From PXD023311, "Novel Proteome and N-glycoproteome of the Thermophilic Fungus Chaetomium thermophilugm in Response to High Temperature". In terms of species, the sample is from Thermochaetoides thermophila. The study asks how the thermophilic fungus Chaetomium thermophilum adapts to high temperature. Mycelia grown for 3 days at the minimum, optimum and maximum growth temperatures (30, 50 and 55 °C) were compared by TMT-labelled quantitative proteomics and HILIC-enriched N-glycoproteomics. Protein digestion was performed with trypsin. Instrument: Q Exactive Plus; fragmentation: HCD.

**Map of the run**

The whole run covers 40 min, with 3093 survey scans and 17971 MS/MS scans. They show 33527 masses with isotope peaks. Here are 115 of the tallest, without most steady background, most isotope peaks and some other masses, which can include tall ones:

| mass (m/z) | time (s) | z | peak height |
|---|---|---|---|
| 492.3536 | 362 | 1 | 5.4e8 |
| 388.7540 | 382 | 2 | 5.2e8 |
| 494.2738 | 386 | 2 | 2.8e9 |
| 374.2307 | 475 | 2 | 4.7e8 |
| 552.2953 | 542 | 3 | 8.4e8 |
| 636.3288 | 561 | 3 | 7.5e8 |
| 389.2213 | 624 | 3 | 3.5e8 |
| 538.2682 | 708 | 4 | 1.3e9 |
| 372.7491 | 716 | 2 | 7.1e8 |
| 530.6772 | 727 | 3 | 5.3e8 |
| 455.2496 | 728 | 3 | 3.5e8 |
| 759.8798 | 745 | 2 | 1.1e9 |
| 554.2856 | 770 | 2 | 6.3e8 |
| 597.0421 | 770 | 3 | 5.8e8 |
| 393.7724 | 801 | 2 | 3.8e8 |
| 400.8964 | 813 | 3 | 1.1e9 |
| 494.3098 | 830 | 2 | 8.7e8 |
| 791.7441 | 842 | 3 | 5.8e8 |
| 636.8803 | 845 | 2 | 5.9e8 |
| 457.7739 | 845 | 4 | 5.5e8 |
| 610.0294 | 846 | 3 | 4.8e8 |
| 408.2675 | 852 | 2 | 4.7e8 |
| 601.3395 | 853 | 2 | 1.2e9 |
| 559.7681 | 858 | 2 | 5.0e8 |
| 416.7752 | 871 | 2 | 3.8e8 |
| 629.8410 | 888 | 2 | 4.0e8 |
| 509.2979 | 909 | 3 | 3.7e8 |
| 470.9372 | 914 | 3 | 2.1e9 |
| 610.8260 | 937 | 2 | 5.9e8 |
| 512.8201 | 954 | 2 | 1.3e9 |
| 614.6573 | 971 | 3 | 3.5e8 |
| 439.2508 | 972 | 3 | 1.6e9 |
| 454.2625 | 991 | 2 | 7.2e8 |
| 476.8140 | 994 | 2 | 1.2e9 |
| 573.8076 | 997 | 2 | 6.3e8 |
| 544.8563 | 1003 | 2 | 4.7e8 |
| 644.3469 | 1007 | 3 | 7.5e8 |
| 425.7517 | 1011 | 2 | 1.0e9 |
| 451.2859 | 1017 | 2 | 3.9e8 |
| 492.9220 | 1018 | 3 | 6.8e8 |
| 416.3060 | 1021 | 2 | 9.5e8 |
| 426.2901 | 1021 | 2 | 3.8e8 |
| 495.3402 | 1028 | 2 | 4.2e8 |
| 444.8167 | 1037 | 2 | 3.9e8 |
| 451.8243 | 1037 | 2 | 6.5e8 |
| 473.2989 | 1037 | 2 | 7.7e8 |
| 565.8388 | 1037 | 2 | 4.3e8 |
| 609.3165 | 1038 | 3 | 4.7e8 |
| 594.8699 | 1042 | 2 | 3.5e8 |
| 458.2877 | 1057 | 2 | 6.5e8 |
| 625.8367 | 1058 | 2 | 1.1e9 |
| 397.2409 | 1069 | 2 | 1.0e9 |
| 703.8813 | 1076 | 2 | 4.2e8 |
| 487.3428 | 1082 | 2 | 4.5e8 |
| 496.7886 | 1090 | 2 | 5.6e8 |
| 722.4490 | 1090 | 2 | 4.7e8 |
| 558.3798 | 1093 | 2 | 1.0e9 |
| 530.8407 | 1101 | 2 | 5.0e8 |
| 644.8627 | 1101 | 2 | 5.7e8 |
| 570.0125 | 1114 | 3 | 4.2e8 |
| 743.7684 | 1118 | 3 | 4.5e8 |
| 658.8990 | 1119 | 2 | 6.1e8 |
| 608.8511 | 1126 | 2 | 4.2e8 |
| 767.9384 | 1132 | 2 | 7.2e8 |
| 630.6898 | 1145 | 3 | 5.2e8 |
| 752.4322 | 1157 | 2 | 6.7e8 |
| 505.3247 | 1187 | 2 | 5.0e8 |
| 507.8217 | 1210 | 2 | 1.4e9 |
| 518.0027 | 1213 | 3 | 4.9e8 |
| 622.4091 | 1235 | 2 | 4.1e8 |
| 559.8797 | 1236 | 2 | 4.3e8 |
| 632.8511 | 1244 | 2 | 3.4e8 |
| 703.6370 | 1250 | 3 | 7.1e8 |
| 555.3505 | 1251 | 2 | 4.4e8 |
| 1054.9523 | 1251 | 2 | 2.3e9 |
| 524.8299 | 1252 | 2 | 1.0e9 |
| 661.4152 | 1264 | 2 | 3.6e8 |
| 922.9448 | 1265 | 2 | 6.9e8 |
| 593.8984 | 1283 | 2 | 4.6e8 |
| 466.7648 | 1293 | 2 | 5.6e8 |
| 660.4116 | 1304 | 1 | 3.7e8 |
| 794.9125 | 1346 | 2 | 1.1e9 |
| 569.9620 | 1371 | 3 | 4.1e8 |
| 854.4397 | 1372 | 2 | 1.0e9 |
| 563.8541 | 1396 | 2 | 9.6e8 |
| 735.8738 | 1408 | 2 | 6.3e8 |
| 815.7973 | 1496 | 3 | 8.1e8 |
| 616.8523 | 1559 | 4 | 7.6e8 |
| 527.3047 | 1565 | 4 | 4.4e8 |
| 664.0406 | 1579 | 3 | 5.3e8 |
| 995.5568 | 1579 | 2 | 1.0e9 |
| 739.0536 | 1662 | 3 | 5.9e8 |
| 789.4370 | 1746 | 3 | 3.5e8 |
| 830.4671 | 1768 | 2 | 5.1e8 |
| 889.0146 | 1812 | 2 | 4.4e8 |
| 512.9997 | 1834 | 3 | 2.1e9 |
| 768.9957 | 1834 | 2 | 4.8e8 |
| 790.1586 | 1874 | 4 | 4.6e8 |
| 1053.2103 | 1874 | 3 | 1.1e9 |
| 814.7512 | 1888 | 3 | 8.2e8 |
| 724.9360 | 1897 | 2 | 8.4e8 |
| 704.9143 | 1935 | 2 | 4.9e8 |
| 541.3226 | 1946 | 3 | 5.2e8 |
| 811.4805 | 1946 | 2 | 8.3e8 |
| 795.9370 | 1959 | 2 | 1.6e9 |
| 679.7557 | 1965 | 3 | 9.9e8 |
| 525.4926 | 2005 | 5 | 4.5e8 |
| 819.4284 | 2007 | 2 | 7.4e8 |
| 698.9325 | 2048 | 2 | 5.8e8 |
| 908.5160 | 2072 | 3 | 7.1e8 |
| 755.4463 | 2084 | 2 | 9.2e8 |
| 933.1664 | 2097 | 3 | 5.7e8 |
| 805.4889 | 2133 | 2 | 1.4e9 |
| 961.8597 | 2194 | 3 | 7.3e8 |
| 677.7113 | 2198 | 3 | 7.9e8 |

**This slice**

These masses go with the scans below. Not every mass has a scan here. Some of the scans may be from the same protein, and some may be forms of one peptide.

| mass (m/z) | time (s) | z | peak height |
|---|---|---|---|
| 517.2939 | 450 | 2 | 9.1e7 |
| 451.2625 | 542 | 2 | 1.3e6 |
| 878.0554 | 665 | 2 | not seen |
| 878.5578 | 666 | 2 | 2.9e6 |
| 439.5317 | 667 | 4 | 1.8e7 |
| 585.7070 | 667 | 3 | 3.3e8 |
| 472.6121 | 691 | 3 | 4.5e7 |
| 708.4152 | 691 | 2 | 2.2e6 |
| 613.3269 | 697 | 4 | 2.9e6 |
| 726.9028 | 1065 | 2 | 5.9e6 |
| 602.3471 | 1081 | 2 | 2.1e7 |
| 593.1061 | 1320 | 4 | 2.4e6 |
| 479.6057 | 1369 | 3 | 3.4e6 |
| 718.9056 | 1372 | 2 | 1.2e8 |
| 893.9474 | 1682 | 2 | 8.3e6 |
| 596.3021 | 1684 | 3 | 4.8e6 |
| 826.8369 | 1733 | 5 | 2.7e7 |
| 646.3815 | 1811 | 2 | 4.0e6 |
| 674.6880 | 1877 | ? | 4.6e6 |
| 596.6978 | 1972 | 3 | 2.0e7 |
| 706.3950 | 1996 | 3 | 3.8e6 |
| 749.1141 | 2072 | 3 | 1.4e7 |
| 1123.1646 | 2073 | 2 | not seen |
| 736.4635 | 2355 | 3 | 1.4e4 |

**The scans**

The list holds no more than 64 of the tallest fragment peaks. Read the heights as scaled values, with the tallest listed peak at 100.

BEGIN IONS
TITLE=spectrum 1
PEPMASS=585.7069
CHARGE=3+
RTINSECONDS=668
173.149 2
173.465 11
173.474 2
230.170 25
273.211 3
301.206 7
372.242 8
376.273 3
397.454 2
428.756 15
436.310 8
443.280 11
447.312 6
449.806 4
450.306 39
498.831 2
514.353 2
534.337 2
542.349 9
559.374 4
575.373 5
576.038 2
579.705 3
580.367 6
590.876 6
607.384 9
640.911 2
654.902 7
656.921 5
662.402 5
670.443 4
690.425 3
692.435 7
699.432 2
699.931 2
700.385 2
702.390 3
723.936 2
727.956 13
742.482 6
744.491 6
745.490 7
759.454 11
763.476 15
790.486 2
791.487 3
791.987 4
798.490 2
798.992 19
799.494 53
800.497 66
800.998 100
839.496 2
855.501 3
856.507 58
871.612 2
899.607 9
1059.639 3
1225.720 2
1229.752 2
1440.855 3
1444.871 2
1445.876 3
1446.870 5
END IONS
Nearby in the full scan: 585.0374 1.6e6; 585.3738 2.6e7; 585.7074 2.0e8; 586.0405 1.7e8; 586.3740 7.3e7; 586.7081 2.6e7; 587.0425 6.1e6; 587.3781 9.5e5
Match: (tmt)-AAAVK(tmt)PPSQAK(tmt)
Conf.: 0.99
Peak annotations: [(230.170, "whole tag"), (273.211, "a1"), (301.206, "b1"), (372.242, "b2"), (376.273, "y1"), (428.756, "y6^2+"), (443.280, "b3"), (447.312, "y2"), (450.306, "b5^2+"), (498.831, "b6^2+"), (514.353, "a4"), (542.349, "b4"), (575.373, "y3"), (579.705, "parent-H2O^3+"), (590.876, "b8^2+"), (607.384, "y7^2+"), (654.902, "b9^2+"), (656.921, "y8^2+"), (662.402, "y4"), (690.425, "b10^2+"), (692.435, "y9^2+"), (727.956, "y10^2+"), (759.454, "y5"), (856.507, "y6"), (871.612, "a5"), (899.607, "b5")]

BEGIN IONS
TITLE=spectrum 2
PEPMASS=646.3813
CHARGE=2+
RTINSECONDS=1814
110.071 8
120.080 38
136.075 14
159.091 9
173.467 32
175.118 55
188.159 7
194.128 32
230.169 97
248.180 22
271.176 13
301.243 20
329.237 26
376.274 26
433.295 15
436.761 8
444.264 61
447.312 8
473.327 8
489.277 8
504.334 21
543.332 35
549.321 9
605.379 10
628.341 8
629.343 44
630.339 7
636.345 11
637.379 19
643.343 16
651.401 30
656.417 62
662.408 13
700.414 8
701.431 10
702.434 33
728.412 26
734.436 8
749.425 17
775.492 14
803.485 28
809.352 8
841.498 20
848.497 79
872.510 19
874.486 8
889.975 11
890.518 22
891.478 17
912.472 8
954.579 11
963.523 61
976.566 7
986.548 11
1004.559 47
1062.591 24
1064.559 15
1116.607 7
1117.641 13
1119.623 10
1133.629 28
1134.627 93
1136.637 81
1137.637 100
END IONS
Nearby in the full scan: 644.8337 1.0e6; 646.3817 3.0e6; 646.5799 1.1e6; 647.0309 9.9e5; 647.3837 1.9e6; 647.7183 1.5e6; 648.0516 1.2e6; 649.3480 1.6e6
Match: (tmt)-VDVLFSNIR
Conf.: 0.99
Peak annotations: [(120.080, "immonium F"), (175.118, "y1"), (230.169, "whole tag"), (271.176, "y2-NH3"), (301.243, "a1"), (329.237, "b1"), (444.264, "b2"), (489.277, "y4"), (543.332, "b3"), (636.345, "y5"), (637.379, "parent-H2O^2+"), (656.417, "b4"), (749.425, "y6"), (775.492, "a5"), (803.485, "b5"), (848.497, "y7"), (872.510, "b6-H2O"), (890.518, "b6"), (963.523, "y8"), (976.566, "a7"), (986.548, "b7-H2O"), (1004.559, "b7"), (1117.641, "b8")]

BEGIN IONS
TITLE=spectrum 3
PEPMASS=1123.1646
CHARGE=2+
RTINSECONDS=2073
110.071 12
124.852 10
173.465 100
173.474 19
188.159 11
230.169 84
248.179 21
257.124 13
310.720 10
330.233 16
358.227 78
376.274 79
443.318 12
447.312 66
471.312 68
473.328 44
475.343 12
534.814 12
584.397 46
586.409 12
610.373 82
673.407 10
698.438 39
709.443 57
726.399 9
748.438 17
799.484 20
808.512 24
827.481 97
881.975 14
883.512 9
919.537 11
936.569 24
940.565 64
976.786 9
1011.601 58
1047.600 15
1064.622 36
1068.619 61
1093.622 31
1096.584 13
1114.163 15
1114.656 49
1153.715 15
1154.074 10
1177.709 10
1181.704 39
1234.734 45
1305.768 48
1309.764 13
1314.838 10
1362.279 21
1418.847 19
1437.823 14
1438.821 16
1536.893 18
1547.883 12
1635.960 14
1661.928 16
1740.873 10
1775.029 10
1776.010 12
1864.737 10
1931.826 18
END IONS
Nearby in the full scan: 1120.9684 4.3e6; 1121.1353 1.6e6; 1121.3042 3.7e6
Match: (tmt)-QILNEIAGLQQVVYAK(tmt)
Conf.: 0.99
Peak annotations: [(230.169, "whole tag"), (257.124, "QQ internal"), (330.233, "a1"), (358.227, "b1"), (376.274, "y1"), (443.318, "a2"), (447.312, "y2"), (471.312, "b2"), (584.397, "b3"), (610.373, "y3"), (698.438, "b4"), (709.443, "y4"), (799.484, "a5"), (808.512, "y5"), (827.481, "b5"), (919.537, "y6-NH3"), (936.569, "y6"), (940.565, "b6"), (1011.601, "b7"), (1047.600, "y7-NH3"), (1064.622, "y7"), (1068.619, "b8"), (1114.163, "parent-H2O^2+"), (1114.656, "parent-NH3^2+"), (1153.715, "a9"), (1177.709, "y8"), (1181.704, "b9"), (1234.734, "y9"), (1305.768, "y10"), (1309.764, "b10"), (1418.847, "y11"), (1437.823, "b11"), (1438.821, "b11 13C"), (1536.893, "b12"), (1547.883, "y12"), (1635.960, "b13"), (1661.928, "y13"), (1775.029, "y14")]

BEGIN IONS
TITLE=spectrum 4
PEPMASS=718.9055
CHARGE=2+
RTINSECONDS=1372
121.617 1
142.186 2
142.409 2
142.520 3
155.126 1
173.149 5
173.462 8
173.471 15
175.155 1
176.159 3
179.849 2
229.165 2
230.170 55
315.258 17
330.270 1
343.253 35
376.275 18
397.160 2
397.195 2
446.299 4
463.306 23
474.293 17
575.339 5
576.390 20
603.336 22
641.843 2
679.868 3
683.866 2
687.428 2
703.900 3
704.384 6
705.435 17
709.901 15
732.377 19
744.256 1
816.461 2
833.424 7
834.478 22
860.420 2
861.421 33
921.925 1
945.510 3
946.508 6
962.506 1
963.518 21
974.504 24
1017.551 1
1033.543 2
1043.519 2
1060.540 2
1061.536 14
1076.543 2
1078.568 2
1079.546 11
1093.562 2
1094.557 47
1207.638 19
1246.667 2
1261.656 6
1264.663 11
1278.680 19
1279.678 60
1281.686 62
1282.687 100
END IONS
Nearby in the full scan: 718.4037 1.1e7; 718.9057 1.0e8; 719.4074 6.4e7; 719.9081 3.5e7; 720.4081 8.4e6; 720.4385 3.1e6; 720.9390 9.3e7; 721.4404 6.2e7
Match: (tmt)-LMEEELSK(tmt)
Conf.: 0.99
Peak annotations: [(230.170, "whole tag"), (315.258, "a1"), (343.253, "b1"), (376.275, "y1"), (446.299, "a2"), (463.306, "y2"), (474.293, "b2"), (575.339, "a3"), (576.390, "y3"), (603.336, "b3"), (687.428, "y4-H2O"), (704.384, "a4"), (705.435, "y4"), (709.901, "parent-H2O^2+"), (732.377, "b4"), (816.461, "y5-H2O"), (833.424, "a5"), (834.478, "y5"), (861.421, "b5"), (945.510, "y6-H2O"), (946.508, "a6"), (963.518, "y6"), (974.504, "b6"), (1033.543, "a7"), (1043.519, "b7-H2O"), (1061.536, "b7"), (1076.543, "y7-H2O"), (1094.557, "y7")]

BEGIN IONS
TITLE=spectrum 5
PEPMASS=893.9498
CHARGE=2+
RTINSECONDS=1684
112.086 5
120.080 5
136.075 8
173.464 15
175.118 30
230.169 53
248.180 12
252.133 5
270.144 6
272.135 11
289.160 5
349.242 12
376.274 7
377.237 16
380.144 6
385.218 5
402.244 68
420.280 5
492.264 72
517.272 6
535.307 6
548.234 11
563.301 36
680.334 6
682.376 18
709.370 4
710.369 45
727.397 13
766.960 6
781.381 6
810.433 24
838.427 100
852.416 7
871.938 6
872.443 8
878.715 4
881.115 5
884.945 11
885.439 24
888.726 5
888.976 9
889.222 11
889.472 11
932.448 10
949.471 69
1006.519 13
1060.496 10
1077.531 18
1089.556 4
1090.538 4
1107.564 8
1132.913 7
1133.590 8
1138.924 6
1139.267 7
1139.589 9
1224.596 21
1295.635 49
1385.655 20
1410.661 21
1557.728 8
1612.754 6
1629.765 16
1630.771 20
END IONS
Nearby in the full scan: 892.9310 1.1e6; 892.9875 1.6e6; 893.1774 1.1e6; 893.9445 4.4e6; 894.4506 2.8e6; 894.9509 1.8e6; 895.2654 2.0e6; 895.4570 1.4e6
Match: (tmt)-FN(deam)AFQPATYDLNR
Conf.: 0.99
Peak annotations: [(112.086, "immonium R-NH3"), (120.080, "immonium F"), (136.075, "immonium Y"), (175.118, "y1"), (230.169, "whole tag"), (252.133, "PAT-H2O internal"), (270.144, "PAT internal"), (272.135, "y2-NH3"), (289.160, "y2"), (349.242, "a1"), (377.237, "b1"), (380.144, "TYD internal"), (385.218, "y3-NH3"), (402.244, "y3"), (492.264, "b2"), (517.272, "y4"), (535.307, "a3"), (548.234, "PATYD internal"), (563.301, "b3"), (680.334, "y5"), (682.376, "a4"), (710.369, "b4"), (781.381, "y6"), (810.433, "a5"), (838.427, "b5"), (852.416, "y7"), (884.945, "parent-H2O^2+"), (885.439, "parent-NH3^2+"), (932.448, "y8-NH3"), (949.471, "y8"), (1006.519, "b7"), (1060.496, "y9-NH3"), (1077.531, "y9"), (1089.556, "b8-H2O"), (1090.538, "b8-NH3"), (1107.564, "b8"), (1224.596, "y10"), (1295.635, "y11"), (1385.655, "b10"), (1410.661, "y12")]

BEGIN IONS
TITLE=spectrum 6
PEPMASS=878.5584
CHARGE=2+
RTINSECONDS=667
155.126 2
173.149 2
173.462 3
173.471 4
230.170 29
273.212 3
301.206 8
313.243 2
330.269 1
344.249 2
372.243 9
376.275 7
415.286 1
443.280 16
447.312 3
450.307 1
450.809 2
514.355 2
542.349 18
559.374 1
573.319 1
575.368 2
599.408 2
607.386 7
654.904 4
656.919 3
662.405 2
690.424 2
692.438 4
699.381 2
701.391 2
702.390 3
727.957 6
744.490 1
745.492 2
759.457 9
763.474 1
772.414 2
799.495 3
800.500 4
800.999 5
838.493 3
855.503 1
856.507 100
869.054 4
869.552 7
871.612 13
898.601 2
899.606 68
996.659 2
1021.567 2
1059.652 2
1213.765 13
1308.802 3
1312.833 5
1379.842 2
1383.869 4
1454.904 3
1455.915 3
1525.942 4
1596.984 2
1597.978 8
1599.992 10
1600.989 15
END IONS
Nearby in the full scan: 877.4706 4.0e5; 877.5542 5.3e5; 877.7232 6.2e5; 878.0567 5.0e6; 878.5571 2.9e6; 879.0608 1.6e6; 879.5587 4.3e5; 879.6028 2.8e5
Match: (tmt)-AAAVK(tmt)PPSQAK(tmt) via the M+1 peak
Conf.: 0.99
Peak annotations: [(230.170, "whole tag"), (273.212, "a1"), (301.206, "b1"), (344.249, "a2"), (372.243, "b2"), (376.275, "y1"), (415.286, "a3"), (443.280, "b3"), (447.312, "y2"), (450.307, "b5^2+"), (450.809, "b5^2+ 13C"), (514.355, "a4"), (542.349, "b4"), (575.368, "y3"), (599.408, "AAVK(tmt) internal"), (607.386, "y7^2+"), (654.904, "b9^2+"), (656.919, "y8^2+"), (662.405, "y4"), (690.424, "b10^2+"), (692.438, "y9^2+"), (727.957, "y10^2+"), (759.457, "y5"), (838.493, "y6-H2O"), (856.507, "y6"), (869.054, "parent-H2O^2+"), (869.552, "parent-H2O^2+ 13C"), (871.612, "a5"), (899.606, "b5"), (996.659, "b6"), (1213.765, "y7"), (1308.802, "b9"), (1312.833, "y8"), (1379.842, "b10"), (1383.869, "y9"), (1454.904, "y10"), (1455.915, "y10 13C")]

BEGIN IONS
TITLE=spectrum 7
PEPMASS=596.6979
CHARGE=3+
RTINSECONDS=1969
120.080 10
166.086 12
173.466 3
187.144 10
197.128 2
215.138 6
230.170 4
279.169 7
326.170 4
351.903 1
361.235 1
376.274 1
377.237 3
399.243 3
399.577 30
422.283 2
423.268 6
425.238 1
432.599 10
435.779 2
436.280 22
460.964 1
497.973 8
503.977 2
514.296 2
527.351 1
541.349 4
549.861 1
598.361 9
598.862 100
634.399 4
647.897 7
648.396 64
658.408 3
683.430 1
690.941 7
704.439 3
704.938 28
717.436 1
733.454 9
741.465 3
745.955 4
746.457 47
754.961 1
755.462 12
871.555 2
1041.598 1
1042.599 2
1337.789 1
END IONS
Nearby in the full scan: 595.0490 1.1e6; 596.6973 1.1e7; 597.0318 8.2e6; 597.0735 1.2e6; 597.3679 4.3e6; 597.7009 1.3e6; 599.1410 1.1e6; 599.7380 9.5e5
Match: (tmt)-FHK(tmt)PLDVITLF
Conf.: 0.99
Peak annotations: [(120.080, "immonium F"), (166.086, "y1"), (187.144, "IT-CO internal"), (197.128, "IT-H2O internal"), (215.138, "IT internal"), (230.170, "whole tag"), (279.169, "y2"), (326.170, "PLD internal"), (377.237, "b1"), (425.238, "PLDV internal"), (436.280, "b3^2+"), (514.296, "b2"), (541.349, "b5^2+"), (598.862, "b6^2+"), (648.396, "b7^2+"), (683.430, "K(tmt)PLD internal"), (704.938, "b8^2+"), (746.457, "b9-H2O^2+"), (755.462, "b9^2+"), (871.555, "b3")]

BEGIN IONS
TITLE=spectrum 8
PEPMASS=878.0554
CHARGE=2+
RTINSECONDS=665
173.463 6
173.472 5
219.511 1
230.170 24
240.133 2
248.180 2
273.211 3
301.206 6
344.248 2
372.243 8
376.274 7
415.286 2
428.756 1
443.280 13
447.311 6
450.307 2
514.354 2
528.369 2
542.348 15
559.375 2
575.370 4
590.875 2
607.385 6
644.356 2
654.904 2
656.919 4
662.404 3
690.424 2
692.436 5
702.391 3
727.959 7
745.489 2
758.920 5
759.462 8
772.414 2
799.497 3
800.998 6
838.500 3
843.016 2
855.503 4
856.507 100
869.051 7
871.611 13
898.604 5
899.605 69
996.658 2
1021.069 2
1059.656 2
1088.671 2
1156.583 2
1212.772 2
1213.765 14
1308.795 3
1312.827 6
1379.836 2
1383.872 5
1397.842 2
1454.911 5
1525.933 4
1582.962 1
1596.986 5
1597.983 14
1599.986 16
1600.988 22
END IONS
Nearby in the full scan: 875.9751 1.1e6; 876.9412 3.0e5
The same neutral mass as scan 1, in a different charge state and at about the same time. The peaks in common include scan 1's y3, y4, y6, y6^2+, y7^2+, y8^2+, y9^2+ and y10^2+.
Match: (tmt)-AAAVK(tmt)PPSQAK(tmt)
Conf.: 0.99
Peak annotations: [(230.170, "whole tag"), (273.211, "a1"), (301.206, "b1"), (344.248, "a2"), (372.243, "b2"), (376.274, "y1"), (415.286, "a3"), (428.756, "y6^2+"), (443.280, "b3"), (447.311, "y2"), (450.307, "b5^2+"), (514.354, "a4"), (528.369, "AVK(tmt) internal"), (542.348, "b4"), (575.370, "y3"), (590.875, "b8^2+"), (607.385, "y7^2+"), (654.904, "b9^2+"), (656.919, "y8^2+"), (662.404, "y4"), (690.424, "b10^2+"), (692.436, "y9^2+"), (727.959, "y10^2+"), (838.500, "y6-H2O"), (856.507, "y6"), (869.051, "parent-H2O^2+"), (871.611, "a5"), (899.605, "b5"), (996.658, "b6"), (1213.765, "y7"), (1308.795, "b9"), (1312.827, "y8"), (1379.836, "b10"), (1383.872, "y9"), (1454.911, "y10")]

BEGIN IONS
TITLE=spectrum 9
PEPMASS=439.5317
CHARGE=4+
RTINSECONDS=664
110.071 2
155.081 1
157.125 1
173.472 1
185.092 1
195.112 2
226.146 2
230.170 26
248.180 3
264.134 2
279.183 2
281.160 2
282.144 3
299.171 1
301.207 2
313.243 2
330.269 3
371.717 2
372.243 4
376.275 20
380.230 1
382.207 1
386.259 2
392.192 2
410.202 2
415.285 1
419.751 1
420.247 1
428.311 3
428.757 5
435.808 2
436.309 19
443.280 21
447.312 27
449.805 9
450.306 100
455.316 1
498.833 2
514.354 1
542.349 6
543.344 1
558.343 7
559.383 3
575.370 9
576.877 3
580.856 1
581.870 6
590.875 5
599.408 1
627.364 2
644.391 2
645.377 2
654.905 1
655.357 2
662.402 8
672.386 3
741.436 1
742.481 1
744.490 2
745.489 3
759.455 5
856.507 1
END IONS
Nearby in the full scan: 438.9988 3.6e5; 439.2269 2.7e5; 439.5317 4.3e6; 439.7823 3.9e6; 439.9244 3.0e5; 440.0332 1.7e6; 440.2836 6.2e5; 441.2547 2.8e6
The same neutral mass as scan 1, at another charge and at about the same time. Shared peaks include scan 1's b9^2+, y1, y2, y3, y4, y5, y6 and y6^2+.
Match: (tmt)-AAAVK(tmt)PPSQAK(tmt)
Conf.: 0.99
Peak annotations: [(185.092, "PS internal"), (195.112, "PP internal"), (230.170, "whole tag"), (264.134, "PPS-H2O internal"), (282.144, "PPS internal"), (301.207, "b1"), (371.717, "y5-NH3^2+"), (372.243, "b2"), (376.275, "y1"), (380.230, "y5^2+"), (410.202, "PPSQ internal"), (415.285, "a3"), (419.751, "y6-H2O^2+"), (420.247, "y6-NH3^2+"), (428.757, "y6^2+"), (443.280, "b3"), (447.312, "y2"), (450.306, "b5^2+"), (455.316, "K(tmt)P internal"), (498.833, "b6^2+"), (514.354, "a4"), (542.349, "b4"), (558.343, "y3-NH3"), (575.370, "y3"), (581.870, "b8-H2O^2+"), (590.875, "b8^2+"), (599.408, "AAVK(tmt) internal"), (644.391, "y4-H2O"), (645.377, "y4-NH3"), (654.905, "b9^2+"), (662.402, "y4"), (759.455, "y5"), (856.507, "y6")]

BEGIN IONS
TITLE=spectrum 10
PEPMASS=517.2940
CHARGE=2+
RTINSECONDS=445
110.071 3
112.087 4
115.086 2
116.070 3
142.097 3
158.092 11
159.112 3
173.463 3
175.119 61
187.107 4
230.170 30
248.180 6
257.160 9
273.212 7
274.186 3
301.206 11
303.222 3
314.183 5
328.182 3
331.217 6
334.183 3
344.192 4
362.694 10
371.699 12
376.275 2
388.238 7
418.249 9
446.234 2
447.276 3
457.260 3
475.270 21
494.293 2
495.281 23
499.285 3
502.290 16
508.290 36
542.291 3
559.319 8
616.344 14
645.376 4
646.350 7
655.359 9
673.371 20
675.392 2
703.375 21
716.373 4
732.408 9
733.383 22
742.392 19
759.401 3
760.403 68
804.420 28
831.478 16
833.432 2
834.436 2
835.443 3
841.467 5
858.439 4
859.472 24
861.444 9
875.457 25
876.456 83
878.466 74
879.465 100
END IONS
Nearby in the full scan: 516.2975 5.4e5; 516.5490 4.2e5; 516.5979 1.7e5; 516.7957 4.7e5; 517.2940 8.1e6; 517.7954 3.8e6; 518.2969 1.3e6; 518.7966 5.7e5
Match: (tmt)-ASSPTSVR
Conf.: 0.99
Peak annotations: [(112.087, "immonium R-NH3"), (158.092, "y1-NH3"), (175.119, "y1"), (230.170, "whole tag"), (257.160, "y2-NH3"), (273.212, "a1"), (274.186, "y2"), (301.206, "b1"), (344.192, "y3-NH3"), (388.238, "b2"), (447.276, "a3"), (457.260, "b3-H2O"), (475.270, "b3"), (508.290, "parent-H2O^2+"), (542.291, "y5-NH3"), (559.319, "y5"), (645.376, "a5"), (646.350, "y6"), (655.359, "b5-H2O"), (673.371, "b5"), (732.408, "a6"), (733.383, "y7"), (742.392, "b6-H2O"), (760.403, "b6"), (831.478, "a7"), (841.467, "b7-H2O"), (859.472, "b7")]

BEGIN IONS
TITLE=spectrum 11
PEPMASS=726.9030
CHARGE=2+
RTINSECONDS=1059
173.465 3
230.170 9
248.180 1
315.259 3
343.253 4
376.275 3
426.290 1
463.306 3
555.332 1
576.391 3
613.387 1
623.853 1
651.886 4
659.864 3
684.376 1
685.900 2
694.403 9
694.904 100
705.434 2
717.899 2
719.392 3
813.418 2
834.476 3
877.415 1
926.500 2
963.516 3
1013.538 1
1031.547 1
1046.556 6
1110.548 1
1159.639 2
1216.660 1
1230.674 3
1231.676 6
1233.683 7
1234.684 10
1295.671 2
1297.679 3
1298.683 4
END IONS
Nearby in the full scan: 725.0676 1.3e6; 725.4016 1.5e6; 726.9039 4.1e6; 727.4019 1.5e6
Compared with scan 4, this peptide measures about 16.00 Da heavier. The peaks in common include scan 4's b1, y1, y2, y3, y4, y5 and y6. Shifted by that mass: scan 4's b5 to 877.415, y7 to 1110.548.
Match: (tmt)-LM(ox)EEELSK(tmt)
Conf.: 0.90
Peak annotations: [(230.170, "whole tag"), (315.259, "a1"), (343.253, "b1"), (376.275, "y1"), (426.290, "b2-CH4SO"), (463.306, "y2"), (555.332, "b3-CH4SO"), (576.391, "y3"), (684.376, "b4-CH4SO"), (694.904, "parent-CH4SO^2+"), (705.434, "y4"), (717.899, "parent-H2O^2+"), (813.418, "b5-CH4SO"), (834.476, "y5"), (877.415, "b5"), (926.500, "b6-CH4SO"), (963.516, "y6"), (1013.538, "b7-CH4SO"), (1046.556, "y7-CH4SO"), (1110.548, "y7")]

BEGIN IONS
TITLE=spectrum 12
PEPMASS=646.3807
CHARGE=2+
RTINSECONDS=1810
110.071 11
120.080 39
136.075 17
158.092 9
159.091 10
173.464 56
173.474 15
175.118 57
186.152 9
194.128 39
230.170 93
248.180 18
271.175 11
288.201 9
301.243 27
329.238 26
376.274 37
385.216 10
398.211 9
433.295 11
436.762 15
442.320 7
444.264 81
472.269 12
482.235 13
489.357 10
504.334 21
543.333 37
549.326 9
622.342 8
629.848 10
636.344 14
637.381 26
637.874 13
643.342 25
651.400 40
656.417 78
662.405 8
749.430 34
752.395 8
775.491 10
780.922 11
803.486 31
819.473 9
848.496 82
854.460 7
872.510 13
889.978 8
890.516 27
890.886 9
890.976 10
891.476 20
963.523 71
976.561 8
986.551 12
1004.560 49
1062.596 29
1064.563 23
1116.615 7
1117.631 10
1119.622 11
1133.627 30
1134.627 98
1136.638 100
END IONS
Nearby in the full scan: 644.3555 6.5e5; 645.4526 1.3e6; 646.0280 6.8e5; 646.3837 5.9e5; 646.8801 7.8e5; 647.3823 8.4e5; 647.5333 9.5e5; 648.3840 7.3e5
Same precursor as scan 2 and at about the same time. Recurring here: scan 2's b5, b6, b7, y1, y5, y6, y7 and y8.
Match: (tmt)-VDVLFSNIR
Conf.: 0.99
Peak annotations: [(120.080, "immonium F"), (158.092, "y1-NH3"), (175.118, "y1"), (230.170, "whole tag"), (271.175, "y2-NH3"), (288.201, "y2"), (301.243, "a1"), (329.238, "b1"), (385.216, "y3-NH3"), (444.264, "b2"), (543.333, "b3"), (636.344, "y5"), (637.381, "parent-H2O^2+"), (656.417, "b4"), (749.430, "y6"), (775.491, "a5"), (803.486, "b5"), (848.496, "y7"), (872.510, "b6-H2O"), (890.516, "b6"), (963.523, "y8"), (976.561, "a7"), (986.551, "b7-H2O"), (1004.560, "b7")]

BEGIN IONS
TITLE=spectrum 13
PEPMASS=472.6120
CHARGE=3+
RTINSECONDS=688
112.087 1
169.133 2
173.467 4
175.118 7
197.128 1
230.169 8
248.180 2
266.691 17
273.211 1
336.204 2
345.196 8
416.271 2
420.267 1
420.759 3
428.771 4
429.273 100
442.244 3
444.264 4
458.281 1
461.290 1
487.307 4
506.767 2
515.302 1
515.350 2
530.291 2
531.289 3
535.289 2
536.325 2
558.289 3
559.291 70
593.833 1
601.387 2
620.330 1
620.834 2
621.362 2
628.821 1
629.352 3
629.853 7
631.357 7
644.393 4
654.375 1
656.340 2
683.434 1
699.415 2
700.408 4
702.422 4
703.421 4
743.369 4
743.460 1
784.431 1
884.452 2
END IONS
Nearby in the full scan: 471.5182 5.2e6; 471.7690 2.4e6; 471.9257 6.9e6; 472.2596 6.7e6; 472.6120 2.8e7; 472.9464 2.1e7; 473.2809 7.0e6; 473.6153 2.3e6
Match: (tmt)-DVDPVEK(tmt)R
Conf.: 0.99
Peak annotations: [(112.087, "immonium R-NH3"), (169.133, "PV-CO internal"), (175.118, "y1"), (197.128, "PV internal"), (230.169, "whole tag"), (266.691, "y2^2+"), (345.196, "b1"), (416.271, "a2"), (420.267, "y5-H2O^2+"), (420.759, "y5-NH3^2+"), (429.273, "y5^2+"), (444.264, "b2"), (487.307, "EK(tmt) internal"), (515.350, "y2-NH3"), (536.325, "y7^2+"), (559.291, "b3"), (621.362, "b7^2+"), (644.393, "y3-NH3"), (656.340, "b4"), (743.460, "y4-NH3"), (884.452, "b6")]

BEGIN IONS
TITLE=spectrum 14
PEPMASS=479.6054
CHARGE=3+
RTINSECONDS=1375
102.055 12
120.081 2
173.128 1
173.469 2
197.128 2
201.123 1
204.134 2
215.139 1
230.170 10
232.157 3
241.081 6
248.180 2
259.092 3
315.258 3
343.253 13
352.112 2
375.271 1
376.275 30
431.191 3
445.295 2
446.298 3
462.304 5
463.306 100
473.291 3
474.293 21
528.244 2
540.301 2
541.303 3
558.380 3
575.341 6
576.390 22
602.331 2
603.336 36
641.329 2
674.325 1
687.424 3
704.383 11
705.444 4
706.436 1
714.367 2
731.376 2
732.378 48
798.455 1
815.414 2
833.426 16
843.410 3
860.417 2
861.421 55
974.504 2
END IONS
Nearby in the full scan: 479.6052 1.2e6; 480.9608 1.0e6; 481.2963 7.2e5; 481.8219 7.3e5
The same neutral mass as scan 4, at another charge and at about the same time. Recurring here: that scan's b2, b3, b4, b5, b6, y1, y2 and y3.
Match: (tmt)-LMEEELSK(tmt)
Conf.: 0.99
Peak annotations: [(102.055, "immonium E"), (173.128, "LS-CO internal"), (201.123, "LS internal"), (230.170, "whole tag"), (232.157, "y2^2+"), (241.081, "EE-H2O internal"), (259.092, "EE internal"), (315.258, "a1"), (343.253, "b1"), (376.275, "y1"), (445.295, "y2-H2O"), (446.298, "a2"), (463.306, "y2"), (474.293, "b2"), (558.380, "y3-H2O"), (575.341, "a3"), (576.390, "y3"), (603.336, "b3"), (687.424, "y4-H2O"), (704.383, "a4"), (714.367, "b4-H2O"), (732.378, "b4"), (833.426, "a5"), (843.410, "b5-H2O"), (861.421, "b5"), (974.504, "b6")]

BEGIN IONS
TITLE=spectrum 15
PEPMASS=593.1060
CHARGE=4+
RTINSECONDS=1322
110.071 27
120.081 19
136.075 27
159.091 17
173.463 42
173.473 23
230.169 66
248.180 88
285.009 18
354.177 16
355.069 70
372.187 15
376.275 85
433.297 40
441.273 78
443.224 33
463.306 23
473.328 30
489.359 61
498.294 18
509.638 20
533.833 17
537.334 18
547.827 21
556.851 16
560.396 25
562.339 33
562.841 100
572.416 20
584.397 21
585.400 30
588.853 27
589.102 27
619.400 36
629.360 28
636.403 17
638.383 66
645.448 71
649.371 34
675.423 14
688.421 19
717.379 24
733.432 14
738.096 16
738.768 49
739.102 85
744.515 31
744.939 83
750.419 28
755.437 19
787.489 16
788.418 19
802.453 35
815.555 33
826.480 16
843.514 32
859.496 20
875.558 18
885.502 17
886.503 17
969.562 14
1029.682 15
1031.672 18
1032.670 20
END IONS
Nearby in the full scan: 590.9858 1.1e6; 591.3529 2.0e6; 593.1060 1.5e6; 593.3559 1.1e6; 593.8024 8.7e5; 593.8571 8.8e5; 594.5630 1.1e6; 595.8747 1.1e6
Match: (tmt)-RPAVLDNVYIRPALEGK(tmt)
Conf.: 0.99
Peak annotations: [(136.075, "immonium Y"), (230.169, "whole tag"), (376.275, "y1"), (433.297, "y2"), (441.273, "b6^2+"), (498.294, "b7^2+"), (509.638, "b11^3+"), (537.334, "b3-NH3"), (547.827, "b8^2+"), (556.851, "y8^2+"), (562.339, "y3"), (588.853, "parent-NH3^4+"), (589.102, "parent-NH3^4+ 13C"), (629.360, "b9^2+"), (636.403, "b4-NH3"), (638.383, "y9^2+"), (675.423, "y4"), (744.939, "y11^2+"), (755.437, "b11-NH3^2+"), (802.453, "y12^2+"), (826.480, "y6-NH3"), (843.514, "y6")]

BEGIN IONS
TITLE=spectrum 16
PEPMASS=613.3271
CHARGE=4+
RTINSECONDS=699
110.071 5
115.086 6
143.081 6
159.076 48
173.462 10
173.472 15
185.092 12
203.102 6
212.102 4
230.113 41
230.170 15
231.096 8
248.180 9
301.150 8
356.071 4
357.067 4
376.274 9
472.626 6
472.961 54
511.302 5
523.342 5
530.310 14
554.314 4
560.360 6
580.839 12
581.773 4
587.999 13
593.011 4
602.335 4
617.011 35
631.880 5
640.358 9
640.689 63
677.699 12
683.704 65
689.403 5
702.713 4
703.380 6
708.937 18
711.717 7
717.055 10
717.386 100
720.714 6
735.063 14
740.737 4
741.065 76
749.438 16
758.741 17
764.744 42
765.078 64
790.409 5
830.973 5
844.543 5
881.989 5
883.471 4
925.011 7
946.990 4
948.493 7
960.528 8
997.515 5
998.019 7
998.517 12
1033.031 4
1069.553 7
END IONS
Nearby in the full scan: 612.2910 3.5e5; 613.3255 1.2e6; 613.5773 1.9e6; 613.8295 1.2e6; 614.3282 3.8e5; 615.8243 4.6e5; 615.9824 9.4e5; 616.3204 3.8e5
Match: SAAATEASTEDK(tmt)PGRPEFK(tmt)
Conf.: 0.99
Peak annotations: [(115.086, "AA-CO internal"), (143.081, "AA internal"), (159.076, "b2"), (203.102, "TE-CO internal"), (212.102, "b3-H2O"), (230.113, "b3"), (230.170, "whole tag"), (231.096, "TE internal"), (301.150, "b4"), (376.274, "y1"), (472.961, "y8^3+"), (511.302, "y9^3+"), (523.342, "y2"), (530.310, "y7^2+"), (554.314, "y10^3+"), (587.999, "y11^3+"), (602.335, "EDK(tmt) internal"), (617.011, "y12^3+"), (640.689, "y13^3+"), (683.704, "y14^3+"), (703.380, "TEDK(tmt) internal"), (708.937, "y8^2+"), (717.386, "y15^3+"), (741.065, "y16^3+"), (749.438, "y4"), (764.744, "y17^3+"), (765.078, "y17^3+ 13C"), (830.973, "y10^2+"), (925.011, "y12^2+"), (960.528, "y13^2+")]

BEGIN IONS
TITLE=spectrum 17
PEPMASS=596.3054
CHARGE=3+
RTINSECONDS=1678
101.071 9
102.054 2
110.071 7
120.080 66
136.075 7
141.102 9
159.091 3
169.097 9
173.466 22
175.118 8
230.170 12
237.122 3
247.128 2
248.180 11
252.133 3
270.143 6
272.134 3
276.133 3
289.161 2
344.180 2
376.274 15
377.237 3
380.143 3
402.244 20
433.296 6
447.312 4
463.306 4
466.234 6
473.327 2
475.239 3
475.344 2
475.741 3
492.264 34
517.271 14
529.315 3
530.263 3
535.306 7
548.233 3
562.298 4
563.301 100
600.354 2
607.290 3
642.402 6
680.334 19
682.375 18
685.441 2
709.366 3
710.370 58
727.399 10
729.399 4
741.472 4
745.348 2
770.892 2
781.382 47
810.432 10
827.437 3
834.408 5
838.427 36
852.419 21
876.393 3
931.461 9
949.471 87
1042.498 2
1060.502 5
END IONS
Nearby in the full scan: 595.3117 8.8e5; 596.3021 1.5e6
Same neutral mass as scan 5, in a different charge state and at about the same time. The peaks in common include scan 5's y1, y2, y3, y4, y5, y6, y7 and y8.
Match: (tmt)-FN(deam)AFQPATYDLNR
Conf.: 0.90
Peak annotations: [(101.071, "immonium Q"), (120.080, "immonium F"), (136.075, "immonium Y"), (141.102, "PA-CO internal"), (169.097, "PA internal"), (175.118, "y1"), (230.170, "whole tag"), (252.133, "PAT-H2O internal"), (270.143, "PAT internal"), (272.134, "y2-NH3"), (276.133, "FQ internal"), (289.161, "y2"), (377.237, "b1"), (380.143, "TYD internal"), (402.244, "y3"), (466.234, "y8-H2O^2+"), (475.239, "y8^2+"), (475.741, "y8^2+ 13C"), (492.264, "b2"), (517.271, "y4"), (530.263, "y9-H2O^2+"), (535.306, "a3"), (548.233, "PATYD internal"), (563.301, "b3"), (680.334, "y5"), (682.375, "a4"), (710.370, "b4"), (781.382, "y6"), (810.432, "a5"), (834.408, "y7-H2O"), (838.427, "b5"), (852.419, "y7"), (931.461, "y8-H2O"), (949.471, "y8"), (1060.502, "y9-NH3")]

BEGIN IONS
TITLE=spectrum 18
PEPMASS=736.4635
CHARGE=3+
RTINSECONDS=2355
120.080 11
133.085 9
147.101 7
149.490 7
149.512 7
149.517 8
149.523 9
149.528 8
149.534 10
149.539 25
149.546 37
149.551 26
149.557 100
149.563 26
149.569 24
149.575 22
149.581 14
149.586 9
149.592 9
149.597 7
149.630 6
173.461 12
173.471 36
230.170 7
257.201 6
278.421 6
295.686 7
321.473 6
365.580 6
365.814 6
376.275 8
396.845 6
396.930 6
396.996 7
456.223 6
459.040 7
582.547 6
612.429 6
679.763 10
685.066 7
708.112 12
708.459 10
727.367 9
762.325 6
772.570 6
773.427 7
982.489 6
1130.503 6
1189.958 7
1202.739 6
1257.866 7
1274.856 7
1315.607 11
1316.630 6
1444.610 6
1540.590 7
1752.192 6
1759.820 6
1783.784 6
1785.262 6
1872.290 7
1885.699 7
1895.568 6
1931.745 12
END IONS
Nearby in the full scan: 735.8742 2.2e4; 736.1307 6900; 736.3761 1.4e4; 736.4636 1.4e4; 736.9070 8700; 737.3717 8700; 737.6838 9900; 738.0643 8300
Match: no peptide assigned

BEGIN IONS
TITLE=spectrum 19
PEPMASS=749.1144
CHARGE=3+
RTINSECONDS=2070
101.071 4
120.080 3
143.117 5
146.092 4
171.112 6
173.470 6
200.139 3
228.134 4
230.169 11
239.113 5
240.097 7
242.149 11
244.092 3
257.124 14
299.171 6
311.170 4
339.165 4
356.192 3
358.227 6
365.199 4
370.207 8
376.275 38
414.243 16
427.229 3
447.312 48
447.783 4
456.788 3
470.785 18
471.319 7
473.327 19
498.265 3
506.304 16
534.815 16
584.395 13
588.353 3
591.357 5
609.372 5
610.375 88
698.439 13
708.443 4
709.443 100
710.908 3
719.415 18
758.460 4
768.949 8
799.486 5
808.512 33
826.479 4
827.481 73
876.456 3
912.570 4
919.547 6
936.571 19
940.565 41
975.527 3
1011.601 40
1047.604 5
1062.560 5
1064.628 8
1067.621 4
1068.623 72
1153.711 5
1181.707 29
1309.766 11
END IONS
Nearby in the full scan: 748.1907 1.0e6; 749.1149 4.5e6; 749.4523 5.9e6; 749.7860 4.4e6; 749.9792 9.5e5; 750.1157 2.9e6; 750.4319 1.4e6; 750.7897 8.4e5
Same neutral mass as scan 3, at another charge and at about the same time. The peaks in common include that scan's b10, y1, y2, y3, y4, y5, y6 and y7.
Match: (tmt)-QILNEIAGLQQVVYAK(tmt)
Conf.: 0.99
Peak annotations: [(101.071, "immonium Q"), (143.117, "GL-CO internal"), (171.112, "GL internal"), (200.139, "LN-CO internal"), (228.134, "LN internal"), (230.169, "whole tag"), (242.149, "LQ internal"), (244.092, "NE internal"), (257.124, "QQ internal"), (299.171, "GLQ internal"), (356.192, "QQV internal"), (358.227, "b1"), (370.207, "LQQ internal"), (376.275, "y1"), (427.229, "GLQQ internal"), (447.312, "y2"), (584.395, "b3"), (610.375, "y3"), (698.439, "b4"), (709.443, "y4"), (799.486, "a5"), (808.512, "y5"), (827.481, "b5"), (912.570, "a6"), (919.547, "y6-NH3"), (936.571, "y6"), (940.565, "b6"), (1011.601, "b7"), (1047.604, "y7-NH3"), (1064.628, "y7"), (1068.623, "b8"), (1153.711, "a9"), (1181.707, "b9"), (1309.766, "b10")]

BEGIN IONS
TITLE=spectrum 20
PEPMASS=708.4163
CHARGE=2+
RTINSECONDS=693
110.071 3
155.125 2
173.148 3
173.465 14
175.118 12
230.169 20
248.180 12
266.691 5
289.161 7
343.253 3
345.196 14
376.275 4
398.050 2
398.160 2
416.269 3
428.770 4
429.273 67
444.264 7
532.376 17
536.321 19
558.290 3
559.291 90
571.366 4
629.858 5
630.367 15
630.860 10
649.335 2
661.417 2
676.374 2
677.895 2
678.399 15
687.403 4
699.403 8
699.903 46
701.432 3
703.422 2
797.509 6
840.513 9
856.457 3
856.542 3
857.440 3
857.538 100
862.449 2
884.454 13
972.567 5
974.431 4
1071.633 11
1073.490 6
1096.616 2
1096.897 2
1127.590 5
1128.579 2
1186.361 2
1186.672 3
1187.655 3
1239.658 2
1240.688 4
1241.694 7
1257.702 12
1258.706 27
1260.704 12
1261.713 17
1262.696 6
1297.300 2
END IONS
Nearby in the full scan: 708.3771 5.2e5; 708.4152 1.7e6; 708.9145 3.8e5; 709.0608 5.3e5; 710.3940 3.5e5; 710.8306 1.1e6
Same neutral mass as scan 13, in a different charge state and at about the same time. Shared peaks include scan 13's b1, b2, b3, b6, y1, y5^2+ and y7^2+.
Match: (tmt)-DVDPVEK(tmt)R
Conf.: 0.99
Peak annotations: [(175.118, "y1"), (230.169, "whole tag"), (345.196, "b1"), (416.269, "a2"), (429.273, "y5^2+"), (444.264, "b2"), (532.376, "y2"), (536.321, "y7^2+"), (559.291, "b3"), (661.417, "y3"), (699.403, "parent-H2O^2+"), (699.903, "parent-NH3^2+"), (840.513, "y5-NH3"), (856.457, "a6"), (857.538, "y5"), (884.454, "b6"), (972.567, "y6"), (1071.633, "y7")]

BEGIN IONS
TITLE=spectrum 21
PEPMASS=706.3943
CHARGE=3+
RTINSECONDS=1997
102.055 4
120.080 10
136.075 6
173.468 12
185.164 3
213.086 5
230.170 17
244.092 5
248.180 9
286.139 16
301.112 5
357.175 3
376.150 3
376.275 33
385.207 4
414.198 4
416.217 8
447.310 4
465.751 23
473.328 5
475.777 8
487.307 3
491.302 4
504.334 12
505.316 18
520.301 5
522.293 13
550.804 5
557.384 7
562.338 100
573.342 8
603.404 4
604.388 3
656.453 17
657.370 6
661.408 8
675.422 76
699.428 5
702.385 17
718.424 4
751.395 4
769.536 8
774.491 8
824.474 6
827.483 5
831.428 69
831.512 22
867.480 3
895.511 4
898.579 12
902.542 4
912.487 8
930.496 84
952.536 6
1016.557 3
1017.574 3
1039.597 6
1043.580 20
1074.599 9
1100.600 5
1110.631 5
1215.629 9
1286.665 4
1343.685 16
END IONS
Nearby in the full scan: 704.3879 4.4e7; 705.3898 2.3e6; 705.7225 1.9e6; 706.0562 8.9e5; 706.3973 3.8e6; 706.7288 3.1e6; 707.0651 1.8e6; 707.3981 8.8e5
Match: (tmt)-ETLEEVLGDAGVIGEK(tmt)
Conf.: 0.99
Peak annotations: [(102.055, "immonium E"), (230.170, "whole tag"), (244.092, "GDA internal"), (286.139, "LGD internal"), (301.112, "GDAG internal"), (357.175, "LGDA internal"), (376.275, "y1"), (385.207, "VLGD internal"), (487.307, "y2-H2O"), (505.316, "y2"), (562.338, "y3"), (573.342, "b3"), (675.422, "y4"), (702.385, "b4"), (774.491, "y5"), (831.428, "b5"), (831.512, "y6"), (902.542, "y7"), (912.487, "b6-H2O"), (930.496, "b6"), (1017.574, "y8"), (1043.580, "b7"), (1074.599, "y9"), (1100.600, "b8"), (1215.629, "b9"), (1286.665, "b10"), (1343.685, "b11")]

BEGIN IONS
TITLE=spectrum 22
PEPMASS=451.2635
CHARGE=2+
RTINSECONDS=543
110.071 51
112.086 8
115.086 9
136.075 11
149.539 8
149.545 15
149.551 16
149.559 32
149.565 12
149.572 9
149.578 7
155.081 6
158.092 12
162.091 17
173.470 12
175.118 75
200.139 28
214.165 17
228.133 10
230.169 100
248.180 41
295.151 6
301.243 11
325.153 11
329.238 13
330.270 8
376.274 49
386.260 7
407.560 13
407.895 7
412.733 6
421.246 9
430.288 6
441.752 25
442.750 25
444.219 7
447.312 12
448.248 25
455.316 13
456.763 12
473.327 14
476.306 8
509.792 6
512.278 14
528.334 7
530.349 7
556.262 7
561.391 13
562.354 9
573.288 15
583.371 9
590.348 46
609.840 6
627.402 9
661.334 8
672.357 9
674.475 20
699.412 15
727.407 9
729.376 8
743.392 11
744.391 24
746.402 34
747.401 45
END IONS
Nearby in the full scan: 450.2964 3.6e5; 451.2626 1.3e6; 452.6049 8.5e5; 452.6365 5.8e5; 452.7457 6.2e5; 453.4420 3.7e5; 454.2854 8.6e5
Match: unassigned

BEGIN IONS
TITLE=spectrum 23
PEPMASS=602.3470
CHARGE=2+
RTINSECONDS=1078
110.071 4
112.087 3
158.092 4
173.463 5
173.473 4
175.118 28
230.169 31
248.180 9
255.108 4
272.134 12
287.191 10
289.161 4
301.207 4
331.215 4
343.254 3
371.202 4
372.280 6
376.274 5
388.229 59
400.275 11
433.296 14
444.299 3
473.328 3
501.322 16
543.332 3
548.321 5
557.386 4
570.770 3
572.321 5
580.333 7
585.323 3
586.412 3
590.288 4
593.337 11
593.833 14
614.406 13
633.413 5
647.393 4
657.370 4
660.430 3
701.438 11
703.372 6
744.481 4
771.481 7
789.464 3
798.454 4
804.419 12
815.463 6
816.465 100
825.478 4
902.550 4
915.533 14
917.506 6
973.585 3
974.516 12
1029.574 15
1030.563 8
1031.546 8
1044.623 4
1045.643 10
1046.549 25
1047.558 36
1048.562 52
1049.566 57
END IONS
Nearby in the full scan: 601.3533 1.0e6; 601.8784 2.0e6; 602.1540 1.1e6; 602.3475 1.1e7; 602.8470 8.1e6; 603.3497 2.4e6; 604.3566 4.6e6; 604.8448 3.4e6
Match: (tmt)-GLTLSDVNR
Conf.: 0.99
Peak annotations: [(112.087, "immonium R-NH3"), (158.092, "y1-NH3"), (175.118, "y1"), (230.169, "whole tag"), (272.134, "y2-NH3"), (287.191, "b1"), (289.161, "y2"), (371.202, "y3-NH3"), (372.280, "a2"), (388.229, "y3"), (400.275, "b2"), (473.328, "a3"), (501.322, "b3"), (586.412, "a4"), (590.288, "y5"), (593.337, "parent-H2O^2+"), (593.833, "parent-NH3^2+"), (614.406, "b4"), (701.438, "b5"), (703.372, "y6"), (798.454, "b6-H2O"), (804.419, "y7"), (816.465, "b6"), (915.533, "b7"), (917.506, "y8"), (1029.574, "b8")]

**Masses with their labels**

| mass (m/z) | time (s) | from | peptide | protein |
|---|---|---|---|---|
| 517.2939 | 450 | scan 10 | (tmt)-ASSPTSVR | Thioredoxin-like protein (G0S1Q4) |
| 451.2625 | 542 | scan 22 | unknown | - |
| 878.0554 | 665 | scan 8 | (tmt)-AAAVK(tmt)PPSQAK(tmt) | Putative curved DNA-binding protein (G0S4S7) |
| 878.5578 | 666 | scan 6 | (tmt)-AAAVK(tmt)PPSQAK(tmt) via the M+1 peak | Putative curved DNA-binding protein (G0S4S7) |
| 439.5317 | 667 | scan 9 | (tmt)-AAAVK(tmt)PPSQAK(tmt) | Putative curved DNA-binding protein (G0S4S7) |
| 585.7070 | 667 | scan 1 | (tmt)-AAAVK(tmt)PPSQAK(tmt) | Putative curved DNA-binding protein (G0S4S7) |
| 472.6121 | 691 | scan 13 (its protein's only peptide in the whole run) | (tmt)-DVDPVEK(tmt)R | Arginase (G0SB67) (rests on one peptide) |
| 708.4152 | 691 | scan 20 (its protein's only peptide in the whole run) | (tmt)-DVDPVEK(tmt)R | Arginase (G0SB67) (rests on one peptide) |
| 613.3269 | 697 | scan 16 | SAAATEASTEDK(tmt)PGRPEFK(tmt) | Thioredoxin-like protein (G0S1Q4) |
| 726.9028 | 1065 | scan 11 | (tmt)-LM(ox)EEELSK(tmt) | Putative curved DNA-binding protein (G0S4S7) |
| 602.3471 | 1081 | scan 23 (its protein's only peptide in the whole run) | (tmt)-GLTLSDVNR | F-box domain-containing protein (G0RYH8) (rests on one peptide) |
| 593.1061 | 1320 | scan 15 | (tmt)-RPAVLDNVYIRPALEGK(tmt) | FACT complex subunit (G0SDN1) |
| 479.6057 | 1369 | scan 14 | (tmt)-LMEEELSK(tmt) | Putative curved DNA-binding protein (G0S4S7) |
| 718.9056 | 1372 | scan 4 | (tmt)-LMEEELSK(tmt) | Putative curved DNA-binding protein (G0S4S7) |
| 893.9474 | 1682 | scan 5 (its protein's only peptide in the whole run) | (tmt)-FN(deam)AFQPATYDLNR | ATP synthase subunit d, mitochondrial (G0S1Q8) (rests on one peptide) |
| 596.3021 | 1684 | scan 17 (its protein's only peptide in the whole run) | (tmt)-FN(deam)AFQPATYDLNR | ATP synthase subunit d, mitochondrial (G0S1Q8) (rests on one peptide) |
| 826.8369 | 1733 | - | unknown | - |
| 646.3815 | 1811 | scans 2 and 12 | (tmt)-VDVLFSNIR | FACT complex subunit (G0SDN1) |
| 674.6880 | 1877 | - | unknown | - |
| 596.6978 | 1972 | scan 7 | (tmt)-FHK(tmt)PLDVITLF | Thioredoxin-like protein (G0S1Q4) |
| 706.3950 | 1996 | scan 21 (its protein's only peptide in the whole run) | (tmt)-ETLEEVLGDAGVIGEK(tmt) | GCS light chain (G0SD97) (rests on one peptide) |
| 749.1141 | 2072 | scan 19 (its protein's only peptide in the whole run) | (tmt)-QILNEIAGLQQVVYAK(tmt) | Exportin-T (G0SHK4) (rests on one peptide) |
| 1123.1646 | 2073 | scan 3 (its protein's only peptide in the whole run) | (tmt)-QILNEIAGLQQVVYAK(tmt) | Exportin-T (G0SHK4) (rests on one peptide) |
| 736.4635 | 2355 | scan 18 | unknown | - |

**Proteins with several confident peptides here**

- Scans 1, 4, 6, 8, 9, 11 and 14: 2 peptides of Putative curved DNA-binding protein (CTHT_0023380, G0S4S7, Chaetomium thermophilum). These scans cover residues 55-62 and 177-187 of its 415 residues.
- Scans 2, 12 and 15: 2 peptides of FACT complex subunit (CTHT_0052370, G0SDN1, Chaetomium thermophilum). These scans cover residues 666-682 and 707-715 of its 1029 residues.
- Scans 7, 10 and 16: 3 peptides of Thioredoxin-like protein (CTHT_0014430, G0S1Q4, Chaetomium thermophilum). These scans cover residues 4-14, 17-24 and 33-51 of its 131 residues.